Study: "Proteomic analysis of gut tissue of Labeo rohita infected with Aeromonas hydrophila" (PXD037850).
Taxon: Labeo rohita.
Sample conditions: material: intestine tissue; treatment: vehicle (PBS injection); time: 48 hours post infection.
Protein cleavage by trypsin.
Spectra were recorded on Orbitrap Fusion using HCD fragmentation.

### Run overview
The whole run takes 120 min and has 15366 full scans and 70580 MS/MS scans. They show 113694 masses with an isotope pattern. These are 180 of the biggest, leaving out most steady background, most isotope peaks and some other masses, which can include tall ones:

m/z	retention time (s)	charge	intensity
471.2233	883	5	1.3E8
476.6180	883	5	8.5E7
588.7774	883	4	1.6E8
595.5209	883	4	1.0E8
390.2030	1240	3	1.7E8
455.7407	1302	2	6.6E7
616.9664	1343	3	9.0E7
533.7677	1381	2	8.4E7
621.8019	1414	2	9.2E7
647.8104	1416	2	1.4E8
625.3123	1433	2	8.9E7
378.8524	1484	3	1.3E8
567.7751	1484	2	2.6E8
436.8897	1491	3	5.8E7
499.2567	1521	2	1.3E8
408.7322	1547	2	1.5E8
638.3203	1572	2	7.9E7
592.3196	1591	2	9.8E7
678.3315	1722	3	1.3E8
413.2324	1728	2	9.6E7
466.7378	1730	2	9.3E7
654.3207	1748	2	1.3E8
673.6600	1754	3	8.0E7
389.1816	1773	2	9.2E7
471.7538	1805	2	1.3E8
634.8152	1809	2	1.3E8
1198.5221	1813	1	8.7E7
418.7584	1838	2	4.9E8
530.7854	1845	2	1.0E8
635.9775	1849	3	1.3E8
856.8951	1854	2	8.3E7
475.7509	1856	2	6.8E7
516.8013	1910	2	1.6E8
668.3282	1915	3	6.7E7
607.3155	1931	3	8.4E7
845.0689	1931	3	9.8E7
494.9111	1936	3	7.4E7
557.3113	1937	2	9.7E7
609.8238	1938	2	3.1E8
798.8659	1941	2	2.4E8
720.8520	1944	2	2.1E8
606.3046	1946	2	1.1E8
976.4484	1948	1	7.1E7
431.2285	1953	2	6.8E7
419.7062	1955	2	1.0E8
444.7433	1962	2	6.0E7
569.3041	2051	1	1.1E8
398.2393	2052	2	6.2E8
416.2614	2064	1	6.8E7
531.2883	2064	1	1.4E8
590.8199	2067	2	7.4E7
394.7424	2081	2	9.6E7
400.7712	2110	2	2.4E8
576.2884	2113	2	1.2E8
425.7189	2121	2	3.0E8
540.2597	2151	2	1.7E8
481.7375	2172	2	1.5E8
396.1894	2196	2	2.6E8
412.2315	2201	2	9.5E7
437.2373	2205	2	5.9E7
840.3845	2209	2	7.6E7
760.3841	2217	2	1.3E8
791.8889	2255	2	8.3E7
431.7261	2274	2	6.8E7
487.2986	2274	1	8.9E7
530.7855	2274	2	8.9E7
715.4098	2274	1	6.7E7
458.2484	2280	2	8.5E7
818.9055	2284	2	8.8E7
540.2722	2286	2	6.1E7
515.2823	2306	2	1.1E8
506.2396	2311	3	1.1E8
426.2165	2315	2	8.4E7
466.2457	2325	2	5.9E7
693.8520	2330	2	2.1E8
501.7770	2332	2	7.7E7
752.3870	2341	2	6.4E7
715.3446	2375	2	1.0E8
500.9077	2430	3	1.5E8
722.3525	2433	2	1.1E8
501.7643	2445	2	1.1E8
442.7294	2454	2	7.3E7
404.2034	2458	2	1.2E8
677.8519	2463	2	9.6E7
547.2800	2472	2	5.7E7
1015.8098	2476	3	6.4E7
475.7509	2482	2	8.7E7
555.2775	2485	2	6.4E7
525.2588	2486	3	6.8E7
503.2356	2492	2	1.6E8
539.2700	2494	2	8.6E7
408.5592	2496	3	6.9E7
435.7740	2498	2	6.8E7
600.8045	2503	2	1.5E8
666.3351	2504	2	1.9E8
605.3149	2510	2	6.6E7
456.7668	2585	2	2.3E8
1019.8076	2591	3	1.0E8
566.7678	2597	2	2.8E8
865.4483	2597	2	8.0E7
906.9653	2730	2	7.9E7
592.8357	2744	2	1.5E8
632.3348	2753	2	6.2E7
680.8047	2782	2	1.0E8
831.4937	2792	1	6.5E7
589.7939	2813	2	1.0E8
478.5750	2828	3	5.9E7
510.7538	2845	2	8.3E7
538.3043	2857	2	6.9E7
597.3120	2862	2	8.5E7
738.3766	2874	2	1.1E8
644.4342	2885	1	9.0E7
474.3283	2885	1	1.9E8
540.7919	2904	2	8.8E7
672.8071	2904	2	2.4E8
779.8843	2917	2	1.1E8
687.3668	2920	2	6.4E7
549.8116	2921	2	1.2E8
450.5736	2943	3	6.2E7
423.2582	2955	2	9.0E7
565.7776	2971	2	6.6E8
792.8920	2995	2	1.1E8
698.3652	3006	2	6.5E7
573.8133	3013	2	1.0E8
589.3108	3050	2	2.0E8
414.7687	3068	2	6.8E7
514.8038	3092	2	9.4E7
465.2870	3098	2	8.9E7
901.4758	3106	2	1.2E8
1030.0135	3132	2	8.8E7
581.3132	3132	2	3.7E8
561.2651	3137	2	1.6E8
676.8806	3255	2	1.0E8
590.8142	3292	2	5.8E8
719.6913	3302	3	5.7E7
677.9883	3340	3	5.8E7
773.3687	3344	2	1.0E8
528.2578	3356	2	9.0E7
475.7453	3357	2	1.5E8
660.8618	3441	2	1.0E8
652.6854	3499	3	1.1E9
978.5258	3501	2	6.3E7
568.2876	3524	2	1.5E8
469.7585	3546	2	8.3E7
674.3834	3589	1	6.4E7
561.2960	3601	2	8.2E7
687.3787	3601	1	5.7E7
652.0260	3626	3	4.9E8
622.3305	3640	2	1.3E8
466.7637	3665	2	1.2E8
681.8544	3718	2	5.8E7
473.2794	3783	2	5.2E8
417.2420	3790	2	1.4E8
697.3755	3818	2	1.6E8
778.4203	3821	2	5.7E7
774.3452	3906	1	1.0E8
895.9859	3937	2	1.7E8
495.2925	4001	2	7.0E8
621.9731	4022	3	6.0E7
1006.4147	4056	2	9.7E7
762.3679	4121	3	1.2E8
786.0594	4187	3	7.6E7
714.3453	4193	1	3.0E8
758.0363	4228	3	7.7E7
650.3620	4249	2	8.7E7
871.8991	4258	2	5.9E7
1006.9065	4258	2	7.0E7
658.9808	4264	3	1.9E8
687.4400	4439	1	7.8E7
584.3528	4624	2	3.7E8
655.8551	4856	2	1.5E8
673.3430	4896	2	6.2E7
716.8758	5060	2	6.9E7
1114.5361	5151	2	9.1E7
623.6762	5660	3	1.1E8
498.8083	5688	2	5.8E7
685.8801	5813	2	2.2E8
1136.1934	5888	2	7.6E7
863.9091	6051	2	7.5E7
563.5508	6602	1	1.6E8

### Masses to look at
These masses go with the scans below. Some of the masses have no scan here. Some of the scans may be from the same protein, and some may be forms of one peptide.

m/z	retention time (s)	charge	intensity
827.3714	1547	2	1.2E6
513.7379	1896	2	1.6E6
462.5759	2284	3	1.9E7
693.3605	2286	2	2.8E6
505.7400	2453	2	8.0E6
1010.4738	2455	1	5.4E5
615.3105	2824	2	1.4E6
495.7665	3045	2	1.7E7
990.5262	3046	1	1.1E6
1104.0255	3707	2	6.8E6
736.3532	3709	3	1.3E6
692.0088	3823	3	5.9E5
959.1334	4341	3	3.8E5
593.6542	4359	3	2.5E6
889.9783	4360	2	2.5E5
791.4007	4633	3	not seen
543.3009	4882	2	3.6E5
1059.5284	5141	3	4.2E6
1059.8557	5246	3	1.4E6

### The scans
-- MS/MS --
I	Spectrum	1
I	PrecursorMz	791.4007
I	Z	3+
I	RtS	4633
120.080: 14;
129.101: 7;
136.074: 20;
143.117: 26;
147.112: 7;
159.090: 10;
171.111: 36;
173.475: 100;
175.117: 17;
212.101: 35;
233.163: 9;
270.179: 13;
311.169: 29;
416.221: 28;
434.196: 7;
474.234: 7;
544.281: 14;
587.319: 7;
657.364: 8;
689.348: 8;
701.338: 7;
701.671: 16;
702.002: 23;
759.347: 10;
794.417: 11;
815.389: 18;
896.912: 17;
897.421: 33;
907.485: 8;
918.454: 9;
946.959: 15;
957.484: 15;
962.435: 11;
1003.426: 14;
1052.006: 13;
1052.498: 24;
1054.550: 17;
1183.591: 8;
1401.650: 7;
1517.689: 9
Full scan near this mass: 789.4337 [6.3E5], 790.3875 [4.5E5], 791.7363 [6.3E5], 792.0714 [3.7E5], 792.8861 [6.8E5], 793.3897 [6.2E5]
Call: AVVPNVYLDDDTIYHLQPSGR - 99%
From: S-adenosylmethionine synthase (H4Q32_022535, A0ABQ8MAQ3)
Annotated peaks: 136.074 is imm Y, 143.117 is a2, 171.111 is b2, 175.117 is y1, 270.179 is b3, 311.169 is VPN internal, 416.221 is y4, 474.234 is PNVY internal, 544.281 is y5, 657.364 is y6, 701.338 is y12^2, 701.671 is y18^3, 702.002 is y18^3 13C, 794.417 is y7, 815.389 is y14^2, 896.912 is y15^2, 897.421 is y15^2 13C, 957.484 is y8, 1052.006 is y18^2, 1052.498 is y18^2 13C, 1401.650 is y12

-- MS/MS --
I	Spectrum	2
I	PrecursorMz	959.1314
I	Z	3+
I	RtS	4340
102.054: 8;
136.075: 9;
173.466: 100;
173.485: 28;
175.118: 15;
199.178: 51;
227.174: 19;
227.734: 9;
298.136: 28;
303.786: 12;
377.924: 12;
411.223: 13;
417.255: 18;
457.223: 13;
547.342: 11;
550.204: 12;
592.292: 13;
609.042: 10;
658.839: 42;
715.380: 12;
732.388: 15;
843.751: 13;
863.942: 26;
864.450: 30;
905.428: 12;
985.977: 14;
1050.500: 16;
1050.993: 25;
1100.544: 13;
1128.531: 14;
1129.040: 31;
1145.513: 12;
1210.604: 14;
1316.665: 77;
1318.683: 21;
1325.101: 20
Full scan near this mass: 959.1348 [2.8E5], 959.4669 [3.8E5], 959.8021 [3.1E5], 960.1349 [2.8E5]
Call: LIDDYGVEDEPAELPEGTSLTVDNKR - 90%
From: Transcriptional activator protein Pur-alpha (H4Q32_019306, A0ABQ8LKR1)
Annotated peaks: 102.054 is imm E, 136.075 is imm Y, 175.118 is y1, 199.178 is a2, 227.174 is b2, 298.136 is EPA internal, 411.223 is PAEL internal, 417.255 is y3, 457.223 is b4, 658.839 is y12^2, 715.380 is y13^2, 732.388 is y6, 863.942 is y16^2, 864.450 is y16^2 13C, 905.428 is b8, 985.977 is y18^2, 1050.500 is y19^2, 1050.993 is y19^2 13C, 1128.531 is y21^2, 1129.040 is y21^2 13C, 1316.665 is y12, 1325.101 is y24^2

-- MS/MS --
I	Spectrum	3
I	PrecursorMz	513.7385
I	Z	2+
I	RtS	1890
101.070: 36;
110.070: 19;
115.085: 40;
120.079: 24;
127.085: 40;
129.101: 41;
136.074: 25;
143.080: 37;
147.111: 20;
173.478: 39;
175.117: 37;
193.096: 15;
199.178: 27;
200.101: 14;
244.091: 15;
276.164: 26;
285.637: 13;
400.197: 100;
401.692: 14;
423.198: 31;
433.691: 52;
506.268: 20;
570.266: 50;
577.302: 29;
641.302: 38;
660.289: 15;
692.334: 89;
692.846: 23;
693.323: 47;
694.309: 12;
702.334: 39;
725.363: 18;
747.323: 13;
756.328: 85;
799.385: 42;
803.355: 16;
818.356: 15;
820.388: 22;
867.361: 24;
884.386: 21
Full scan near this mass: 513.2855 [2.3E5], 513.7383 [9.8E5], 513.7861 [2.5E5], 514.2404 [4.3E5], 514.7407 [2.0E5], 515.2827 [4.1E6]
Call: AAQDAFM[Oxidation]TR - 99%
From: Fructose-bisphosphate aldolase B (H4Q32_021293, A0ABQ8M3J7)
Annotated peaks: 101.070 is imm Q, 115.085 is a2, 120.079 is imm F, 143.080 is b2, 175.117 is y1, 276.164 is y2, 285.637 is y4^2, 423.198 is y3, 433.691 is y7-18^2, 506.268 is y4-64, 570.266 is y4, 577.302 is y5-64, 641.302 is y5, 692.334 is y6-64, 756.328 is y6, 820.388 is y7-64, 867.361 is y7-17, 884.386 is y7

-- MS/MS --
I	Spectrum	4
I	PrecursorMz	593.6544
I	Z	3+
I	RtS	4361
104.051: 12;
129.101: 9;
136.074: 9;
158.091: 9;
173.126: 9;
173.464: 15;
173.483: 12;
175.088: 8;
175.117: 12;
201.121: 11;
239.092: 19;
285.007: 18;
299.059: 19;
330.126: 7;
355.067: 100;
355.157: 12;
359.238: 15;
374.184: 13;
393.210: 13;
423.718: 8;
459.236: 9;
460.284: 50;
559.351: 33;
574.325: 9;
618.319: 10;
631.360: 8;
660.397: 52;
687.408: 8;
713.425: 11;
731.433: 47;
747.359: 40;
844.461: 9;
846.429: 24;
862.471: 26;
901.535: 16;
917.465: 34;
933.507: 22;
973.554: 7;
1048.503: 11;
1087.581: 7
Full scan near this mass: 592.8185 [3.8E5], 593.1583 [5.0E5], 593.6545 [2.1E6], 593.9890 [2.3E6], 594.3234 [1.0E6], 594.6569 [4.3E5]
Call: KYTPQEVAMATVTALR - 99%
From: Fructose-bisphosphate aldolase B (H4Q32_021293, A0ABQ8M3J7)
Annotated peaks: 104.051 is imm M, 136.074 is imm Y, 158.091 is y1-17, 173.126 is TV-28 internal, 175.117 is y1, 201.121 is TV internal, 355.157 is PQE internal, 359.238 is y3, 374.184 is b6^2, 393.210 is b3, 423.718 is b7^2, 459.236 is b8^2, 460.284 is y4, 559.351 is y5, 618.319 is b5, 660.397 is y6, 713.425 is y7-18, 731.433 is y7, 747.359 is b6, 844.461 is y8-18, 846.429 is b7, 862.471 is y8, 917.465 is b8, 933.507 is y9, 1048.503 is b9

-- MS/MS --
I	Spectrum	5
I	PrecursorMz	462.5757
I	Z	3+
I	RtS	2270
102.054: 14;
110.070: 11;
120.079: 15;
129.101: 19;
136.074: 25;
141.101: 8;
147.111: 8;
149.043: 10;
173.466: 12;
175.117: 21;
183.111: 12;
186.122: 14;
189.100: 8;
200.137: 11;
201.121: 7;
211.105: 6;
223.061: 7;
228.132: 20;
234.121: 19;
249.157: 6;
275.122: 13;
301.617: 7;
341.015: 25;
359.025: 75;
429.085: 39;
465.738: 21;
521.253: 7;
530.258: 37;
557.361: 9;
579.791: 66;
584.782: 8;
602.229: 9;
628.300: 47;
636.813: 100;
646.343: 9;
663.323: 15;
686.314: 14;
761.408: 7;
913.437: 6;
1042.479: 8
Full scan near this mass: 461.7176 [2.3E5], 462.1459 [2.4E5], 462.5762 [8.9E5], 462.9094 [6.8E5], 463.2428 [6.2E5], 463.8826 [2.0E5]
Call: INVENIEENRR - 99%
From: Fructose-bisphosphate aldolase B (H4Q32_021293, A0ABQ8M3J7)
Annotated peaks: 102.054 is imm E, 175.117 is y1, 200.137 is a2, 211.105 is b2-17, 228.132 is b2, 465.738 is y7^2, 521.253 is y8-18^2, 530.258 is y8^2, 579.791 is y9^2, 628.300 is y10-17^2, 636.813 is y10^2, 686.314 is y5-17, 913.437 is y7-17, 1042.479 is y8-17

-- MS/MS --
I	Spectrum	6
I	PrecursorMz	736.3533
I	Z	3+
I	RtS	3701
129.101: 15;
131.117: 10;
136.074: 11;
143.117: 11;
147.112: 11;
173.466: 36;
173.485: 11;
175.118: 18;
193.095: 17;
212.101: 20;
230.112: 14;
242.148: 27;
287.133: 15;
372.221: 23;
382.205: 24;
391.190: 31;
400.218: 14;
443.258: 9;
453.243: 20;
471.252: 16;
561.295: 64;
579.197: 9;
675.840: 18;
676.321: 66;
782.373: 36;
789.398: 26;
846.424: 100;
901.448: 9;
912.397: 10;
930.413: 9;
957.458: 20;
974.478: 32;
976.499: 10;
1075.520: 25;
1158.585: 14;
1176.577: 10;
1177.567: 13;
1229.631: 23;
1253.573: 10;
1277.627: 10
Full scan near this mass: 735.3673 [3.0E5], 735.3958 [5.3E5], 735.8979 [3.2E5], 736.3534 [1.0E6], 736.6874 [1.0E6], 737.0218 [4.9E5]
Call: GTAGLAGTDGETTTQGLDGLSER - 99%
From: Fructose-bisphosphate aldolase B (H4Q32_021293, A0ABQ8M3J7)
Annotated peaks: 175.118 is y1, 212.101 is b3-18, 230.112 is b3, 242.148 is AGL internal, 287.133 is b4, 372.221 is a5, 382.205 is b5-18, 391.190 is y3, 400.218 is b5, 443.258 is a6, 453.243 is b6-18, 471.252 is b6, 561.295 is y5, 676.321 is y6, 789.398 is y7, 846.424 is y8, 912.397 is b11-18, 930.413 is b11, 957.458 is y9-17, 974.478 is y9, 1075.520 is y10, 1176.577 is y11, 1277.627 is y12

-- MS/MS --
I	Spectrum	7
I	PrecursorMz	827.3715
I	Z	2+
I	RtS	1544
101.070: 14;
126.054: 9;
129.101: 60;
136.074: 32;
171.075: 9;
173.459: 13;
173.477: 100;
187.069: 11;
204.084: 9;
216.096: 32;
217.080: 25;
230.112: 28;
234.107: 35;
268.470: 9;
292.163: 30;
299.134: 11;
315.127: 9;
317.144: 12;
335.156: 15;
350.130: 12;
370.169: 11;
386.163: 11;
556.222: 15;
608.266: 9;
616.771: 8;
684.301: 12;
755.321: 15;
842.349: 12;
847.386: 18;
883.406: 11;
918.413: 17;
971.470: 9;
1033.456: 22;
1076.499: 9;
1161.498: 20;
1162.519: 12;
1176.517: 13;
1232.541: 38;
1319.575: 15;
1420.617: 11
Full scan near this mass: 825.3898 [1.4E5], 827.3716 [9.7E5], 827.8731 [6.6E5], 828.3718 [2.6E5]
Call: GEYKPSGQADQASTQS - 99%
From: Fructose-bisphosphate aldolase B (H4Q32_021293, A0ABQ8M3J7)
Annotated peaks: 101.070 is imm Q, 136.074 is imm Y, 187.069 is b2, 216.096 is y2-18, 217.080 is y2-17, 230.112 is TQ internal, 234.107 is y2, 292.163 is YK internal, 315.127 is QAD internal, 317.144 is y3-18, 335.156 is y3, 350.130 is b3, 370.169 is PSGQ internal, 386.163 is ADQA internal, 608.266 is b12-17^2, 616.771 is b12^2, 847.386 is b8, 918.413 is b9, 1033.456 is b10, 1161.498 is b11, 1176.517 is y12, 1232.541 is b12, 1319.575 is b13, 1420.617 is b14

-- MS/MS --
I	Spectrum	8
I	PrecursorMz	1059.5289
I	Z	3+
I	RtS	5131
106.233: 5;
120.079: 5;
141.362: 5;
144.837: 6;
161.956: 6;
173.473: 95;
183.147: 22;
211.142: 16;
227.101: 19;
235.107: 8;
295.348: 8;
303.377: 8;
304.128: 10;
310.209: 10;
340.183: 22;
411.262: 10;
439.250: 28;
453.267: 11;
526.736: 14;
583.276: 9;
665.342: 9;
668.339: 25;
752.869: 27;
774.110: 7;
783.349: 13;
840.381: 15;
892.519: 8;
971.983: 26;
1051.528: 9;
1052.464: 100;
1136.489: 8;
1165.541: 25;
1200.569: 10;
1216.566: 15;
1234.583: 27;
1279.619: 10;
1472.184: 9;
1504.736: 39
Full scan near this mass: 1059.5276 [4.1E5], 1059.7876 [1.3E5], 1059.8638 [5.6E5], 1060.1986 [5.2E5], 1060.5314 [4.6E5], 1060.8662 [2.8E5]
Call: YASIC[Carbamidomethyl]QQNGLVPIVEPEILPDGDHDLQR - 90%
From: Fructose-bisphosphate aldolase B (H4Q32_021293, A0ABQ8M3J7)
Annotated peaks: 183.147 is PI-28 internal, 211.142 is PI internal, 227.101 is EP internal, 235.107 is b2, 304.128 is b3-18, 310.209 is LVP internal, 340.183 is PEI internal, 439.250 is PIVE internal, 453.267 is PEIL internal, 526.736 is y9^2, 583.276 is y10^2, 665.342 is PIVEPE internal, 668.339 is y5, 752.869 is y13^2, 840.381 is y7, 971.983 is y17^2, 1052.464 is y9, 1165.541 is y10, 1216.566 is b11-18, 1234.583 is b11, 1504.736 is y13

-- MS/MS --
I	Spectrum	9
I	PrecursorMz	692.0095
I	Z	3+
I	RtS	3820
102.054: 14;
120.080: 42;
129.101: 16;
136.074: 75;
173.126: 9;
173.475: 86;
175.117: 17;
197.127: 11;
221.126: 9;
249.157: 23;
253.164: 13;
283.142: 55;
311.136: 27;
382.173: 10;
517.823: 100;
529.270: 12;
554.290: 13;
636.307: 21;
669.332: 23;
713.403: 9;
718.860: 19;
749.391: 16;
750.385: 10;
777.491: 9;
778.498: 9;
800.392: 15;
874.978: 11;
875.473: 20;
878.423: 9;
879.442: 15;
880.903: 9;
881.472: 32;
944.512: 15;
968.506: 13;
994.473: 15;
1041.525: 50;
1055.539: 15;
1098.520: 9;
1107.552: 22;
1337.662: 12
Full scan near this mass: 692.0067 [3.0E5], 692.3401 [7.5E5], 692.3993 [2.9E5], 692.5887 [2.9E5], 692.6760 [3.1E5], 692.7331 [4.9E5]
Call: unknown

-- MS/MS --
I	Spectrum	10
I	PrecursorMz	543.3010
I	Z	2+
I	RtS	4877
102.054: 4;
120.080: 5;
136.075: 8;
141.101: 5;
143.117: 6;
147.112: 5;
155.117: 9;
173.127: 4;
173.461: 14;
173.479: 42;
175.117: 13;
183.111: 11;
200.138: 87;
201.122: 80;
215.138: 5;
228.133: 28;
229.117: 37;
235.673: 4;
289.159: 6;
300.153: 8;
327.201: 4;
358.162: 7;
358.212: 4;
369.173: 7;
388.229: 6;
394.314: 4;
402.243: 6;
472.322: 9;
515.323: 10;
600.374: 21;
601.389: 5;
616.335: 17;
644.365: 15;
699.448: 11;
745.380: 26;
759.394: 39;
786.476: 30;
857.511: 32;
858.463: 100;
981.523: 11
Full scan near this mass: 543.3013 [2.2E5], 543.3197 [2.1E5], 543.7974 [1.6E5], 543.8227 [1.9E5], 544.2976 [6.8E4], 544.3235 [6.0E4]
Call: NIVDELLNR - 99%
From: glucuronosyltransferase (ROHU_031919, A0A498LKD9)
Annotated peaks: 102.054 is imm E, 175.117 is y1, 200.138 is a2, 228.133 is b2, 289.159 is y2, 327.201 is b3, 402.243 is y3, 515.323 is y4, 644.365 is y5, 759.394 is y6, 858.463 is y7
Probable second peptide in the scan: DLASVQALLR/2 at m/z 543.32, with 229.117 is b2, 300.153 is b3, 472.322 is y4, 600.374 is y5, 699.448 is y6, 786.476 is y7, 857.511 is y8

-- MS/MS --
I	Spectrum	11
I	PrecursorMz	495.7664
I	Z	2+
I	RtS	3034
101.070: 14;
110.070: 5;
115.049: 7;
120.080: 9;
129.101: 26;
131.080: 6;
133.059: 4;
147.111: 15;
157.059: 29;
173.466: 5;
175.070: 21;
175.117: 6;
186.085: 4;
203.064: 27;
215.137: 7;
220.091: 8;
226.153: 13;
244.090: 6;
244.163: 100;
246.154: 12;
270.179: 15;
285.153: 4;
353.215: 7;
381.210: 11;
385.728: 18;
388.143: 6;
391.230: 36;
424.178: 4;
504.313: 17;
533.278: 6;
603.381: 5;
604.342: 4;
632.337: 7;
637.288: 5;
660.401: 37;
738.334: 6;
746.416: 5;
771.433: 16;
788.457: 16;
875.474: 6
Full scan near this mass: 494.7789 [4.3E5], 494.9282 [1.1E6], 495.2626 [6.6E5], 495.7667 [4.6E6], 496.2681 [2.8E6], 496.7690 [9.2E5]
Call: SDQGVLFPK - 99%
From: Fructose-bisphosphate aldolase B (H4Q32_021293, A0ABQ8M3J7)
Annotated peaks: 101.070 is imm Q, 120.080 is imm F, 129.101 is y1-18, 147.111 is y1, 175.070 is a2, 186.085 is QG internal, 203.064 is b2, 226.153 is y2-18, 244.090 is DQ internal, 244.163 is y2, 270.179 is GVL internal, 285.153 is QGV internal, 388.143 is b4, 391.230 is y3, 504.313 is y4, 603.381 is y5, 660.401 is y6, 771.433 is y7-17, 788.457 is y7

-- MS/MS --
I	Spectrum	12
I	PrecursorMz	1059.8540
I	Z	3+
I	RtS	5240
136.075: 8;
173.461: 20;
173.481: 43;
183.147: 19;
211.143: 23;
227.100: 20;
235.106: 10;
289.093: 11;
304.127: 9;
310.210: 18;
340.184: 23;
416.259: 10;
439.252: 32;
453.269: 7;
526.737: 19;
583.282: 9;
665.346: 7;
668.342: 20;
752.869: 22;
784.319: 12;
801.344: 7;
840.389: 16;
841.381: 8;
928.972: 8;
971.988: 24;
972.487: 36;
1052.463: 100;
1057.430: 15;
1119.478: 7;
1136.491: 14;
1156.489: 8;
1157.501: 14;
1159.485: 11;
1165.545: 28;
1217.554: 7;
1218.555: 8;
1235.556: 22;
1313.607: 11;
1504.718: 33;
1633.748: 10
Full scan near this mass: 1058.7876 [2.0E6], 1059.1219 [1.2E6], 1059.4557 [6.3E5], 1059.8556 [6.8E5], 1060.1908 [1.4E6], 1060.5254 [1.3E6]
Compared with scan 8, the neutral mass is about 0.98 Da heavier. The peaks in common include that scan's y7, y9, y9^2, y10, y10^2, y13, y13^2 and y17^2. Moved by the same mass: that scan's b11 to 1235.556.
Call: YASIC[Carbamidomethyl]QQN[Deamidated]GLVPIVEPEILPDGDHDLQR - 85%
From: Fructose-bisphosphate aldolase B (H4Q32_021293, A0ABQ8M3J7)
Annotated peaks: 136.075 is imm Y, 183.147 is PI-28 internal, 211.143 is PI internal, 227.100 is EP internal, 235.106 is b2, 289.093 is C[Carbamidomethyl]Q internal, 304.127 is b3-18, 310.210 is LVP internal, 340.184 is PEI internal, 416.259 is y3, 439.252 is PIVE internal, 453.269 is PEIL internal, 526.737 is y9^2, 583.282 is y10^2, 665.346 is PIVEPE internal, 668.342 is y5, 752.869 is y13^2, 840.389 is y7, 971.988 is y17^2, 972.487 is y17^2 13C, 1052.463 is y9, 1119.478 is b10-17, 1136.491 is b10, 1165.545 is y10, 1217.554 is b11-18, 1218.555 is b11-17, 1235.556 is b11, 1504.718 is y13, 1633.748 is y14

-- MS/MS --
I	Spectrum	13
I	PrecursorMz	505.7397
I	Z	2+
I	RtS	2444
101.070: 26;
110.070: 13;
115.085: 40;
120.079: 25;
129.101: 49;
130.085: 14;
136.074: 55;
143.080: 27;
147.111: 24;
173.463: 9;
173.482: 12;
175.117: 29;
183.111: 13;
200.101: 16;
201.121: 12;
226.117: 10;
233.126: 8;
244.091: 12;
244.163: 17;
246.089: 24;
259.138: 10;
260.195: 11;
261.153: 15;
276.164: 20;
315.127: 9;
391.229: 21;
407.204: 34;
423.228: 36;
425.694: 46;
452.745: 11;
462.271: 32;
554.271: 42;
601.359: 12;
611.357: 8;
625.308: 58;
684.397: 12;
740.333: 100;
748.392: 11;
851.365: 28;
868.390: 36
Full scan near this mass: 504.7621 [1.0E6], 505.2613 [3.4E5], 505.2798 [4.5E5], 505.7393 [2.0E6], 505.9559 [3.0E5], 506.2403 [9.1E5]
Relative to scan 3, this peptide measures about 16.00 Da lighter. Recurring here: scan 3's b2, y1 and y2. Moved by the same mass: scan 3's y3 to 407.204, y4 to 554.271, y5 to 625.308, y6 to 740.333, y7 to 868.390.
Call: AAQDAFMTR - 99%
From: Fructose-bisphosphate aldolase B (H4Q32_021293, A0ABQ8M3J7)
Annotated peaks: 101.070 is imm Q, 115.085 is a2, 120.079 is imm F, 143.080 is b2, 175.117 is y1, 200.101 is AQ internal, 244.091 is QD internal, 259.138 is y2-17, 276.164 is y2, 315.127 is AQD internal, 407.204 is y3, 425.694 is y7-18^2, 554.271 is y4, 625.308 is y5, 740.333 is y6, 851.365 is y7-17, 868.390 is y7

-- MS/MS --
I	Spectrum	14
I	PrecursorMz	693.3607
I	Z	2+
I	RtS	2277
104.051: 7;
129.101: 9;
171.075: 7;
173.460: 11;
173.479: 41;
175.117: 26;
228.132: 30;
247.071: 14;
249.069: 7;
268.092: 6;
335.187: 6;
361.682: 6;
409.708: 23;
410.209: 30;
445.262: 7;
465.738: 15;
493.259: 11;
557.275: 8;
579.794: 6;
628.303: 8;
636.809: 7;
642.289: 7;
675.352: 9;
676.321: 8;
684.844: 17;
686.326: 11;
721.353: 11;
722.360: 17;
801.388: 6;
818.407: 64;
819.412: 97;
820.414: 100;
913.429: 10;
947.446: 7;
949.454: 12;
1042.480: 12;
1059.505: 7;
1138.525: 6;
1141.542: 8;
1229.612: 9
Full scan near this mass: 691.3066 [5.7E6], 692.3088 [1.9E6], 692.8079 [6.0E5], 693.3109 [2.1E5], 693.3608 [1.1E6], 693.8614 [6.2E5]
The same neutral mass as scan 5, at another charge and at about the same time. The peaks in common include scan 5's b2, y1, y7^2, y9^2 and y10^2.
Call: INVENIEENRR - 99%
From: Fructose-bisphosphate aldolase B (H4Q32_021293, A0ABQ8M3J7)
Annotated peaks: 175.117 is y1, 228.132 is b2, 445.262 is y3, 465.738 is y7^2, 557.275 is y4-17, 579.794 is y9^2, 628.303 is y10-17^2, 636.809 is y10^2, 684.844 is parent-17^2, 686.326 is y5-17, 913.429 is y7-17, 1042.480 is y8-17, 1059.505 is y8, 1141.542 is y9-17

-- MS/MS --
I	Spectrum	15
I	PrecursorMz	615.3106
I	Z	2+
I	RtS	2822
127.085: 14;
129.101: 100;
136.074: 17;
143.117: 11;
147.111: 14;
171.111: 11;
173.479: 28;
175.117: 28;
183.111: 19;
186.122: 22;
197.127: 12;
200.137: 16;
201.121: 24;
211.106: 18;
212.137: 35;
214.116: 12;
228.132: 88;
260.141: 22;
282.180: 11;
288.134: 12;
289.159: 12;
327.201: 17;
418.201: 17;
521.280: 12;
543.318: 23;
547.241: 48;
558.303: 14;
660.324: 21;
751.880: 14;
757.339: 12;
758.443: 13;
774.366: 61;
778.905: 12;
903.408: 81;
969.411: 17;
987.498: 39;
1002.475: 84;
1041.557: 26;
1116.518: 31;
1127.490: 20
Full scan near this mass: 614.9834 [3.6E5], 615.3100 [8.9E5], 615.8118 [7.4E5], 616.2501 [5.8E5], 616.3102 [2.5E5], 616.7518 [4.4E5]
Compared with scan 14, this peptide measures about 156.10 Da lighter. Recurring here: that scan's b2 and y1. Shifted by that mass: scan 14's y3 to 289.159 (y2 here), y8 to 903.408 (y7 here).
Call: INVENIEENR - 99%
From: Fructose-bisphosphate aldolase B (H4Q32_021293, A0ABQ8M3J7)
Annotated peaks: 175.117 is y1, 186.122 is NV-28 internal, 200.137 is a2, 211.106 is b2-17, 214.116 is NV internal, 228.132 is b2, 289.159 is y2, 327.201 is b3, 418.201 is y3, 547.241 is y4, 660.324 is y5, 757.339 is y6-17, 774.366 is y6, 903.408 is y7, 1002.475 is y8, 1116.518 is y9

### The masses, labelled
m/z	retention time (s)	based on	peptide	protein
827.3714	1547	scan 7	GEYKPSGQADQASTQS	Fructose-bisphosphate aldolase B (A0ABQ8M3J7)
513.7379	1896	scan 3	AAQDAFM[Oxidation]TR	Fructose-bisphosphate aldolase B (A0ABQ8M3J7)
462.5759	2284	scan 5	INVENIEENRR	Fructose-bisphosphate aldolase B (A0ABQ8M3J7)
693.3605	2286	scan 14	INVENIEENRR	Fructose-bisphosphate aldolase B (A0ABQ8M3J7)
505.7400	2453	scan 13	AAQDAFMTR	Fructose-bisphosphate aldolase B (A0ABQ8M3J7)
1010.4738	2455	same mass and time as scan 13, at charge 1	AAQDAFMTR	Fructose-bisphosphate aldolase B (A0ABQ8M3J7)
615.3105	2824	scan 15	INVENIEENR	Fructose-bisphosphate aldolase B (A0ABQ8M3J7)
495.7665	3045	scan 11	SDQGVLFPK	Fructose-bisphosphate aldolase B (A0ABQ8M3J7)
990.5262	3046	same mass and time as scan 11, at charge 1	SDQGVLFPK	Fructose-bisphosphate aldolase B (A0ABQ8M3J7)
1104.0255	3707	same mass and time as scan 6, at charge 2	GTAGLAGTDGETTTQGLDGLSER	Fructose-bisphosphate aldolase B (A0ABQ8M3J7)
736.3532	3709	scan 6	GTAGLAGTDGETTTQGLDGLSER	Fructose-bisphosphate aldolase B (A0ABQ8M3J7)
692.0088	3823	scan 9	not assigned	-
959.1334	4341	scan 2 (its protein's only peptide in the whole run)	LIDDYGVEDEPAELPEGTSLTVDNKR	Transcriptional activator protein Pur-alpha (A0ABQ8LKR1) (rests on one peptide)
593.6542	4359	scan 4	KYTPQEVAMATVTALR	Fructose-bisphosphate aldolase B (A0ABQ8M3J7)
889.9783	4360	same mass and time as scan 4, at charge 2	KYTPQEVAMATVTALR	Fructose-bisphosphate aldolase B (A0ABQ8M3J7)
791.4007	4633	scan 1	AVVPNVYLDDDTIYHLQPSGR	S-adenosylmethionine synthase (A0ABQ8MAQ3)
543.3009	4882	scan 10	NIVDELLNR	glucuronosyltransferase (A0A498LKD9)
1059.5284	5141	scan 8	YASIC[Carbamidomethyl]QQNGLVPIVEPEILPDGDHDLQR	Fructose-bisphosphate aldolase B (A0ABQ8M3J7)
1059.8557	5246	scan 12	YASIC[Carbamidomethyl]QQN[Deamidated]GLVPIVEPEILPDGDHDLQR	Fructose-bisphosphate aldolase B (A0ABQ8M3J7)

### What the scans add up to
- Scans 3, 4, 5, 6, 7, 8, 11, 12, 13, 14 and 15: 8 peptides of Fructose-bisphosphate aldolase B (H4Q32_021293, A0ABQ8M3J7). These scans cover residues 47-57, 88-96, 112-134, 174-201, 243-258, 323-331 and 341-356 of its 364 residues.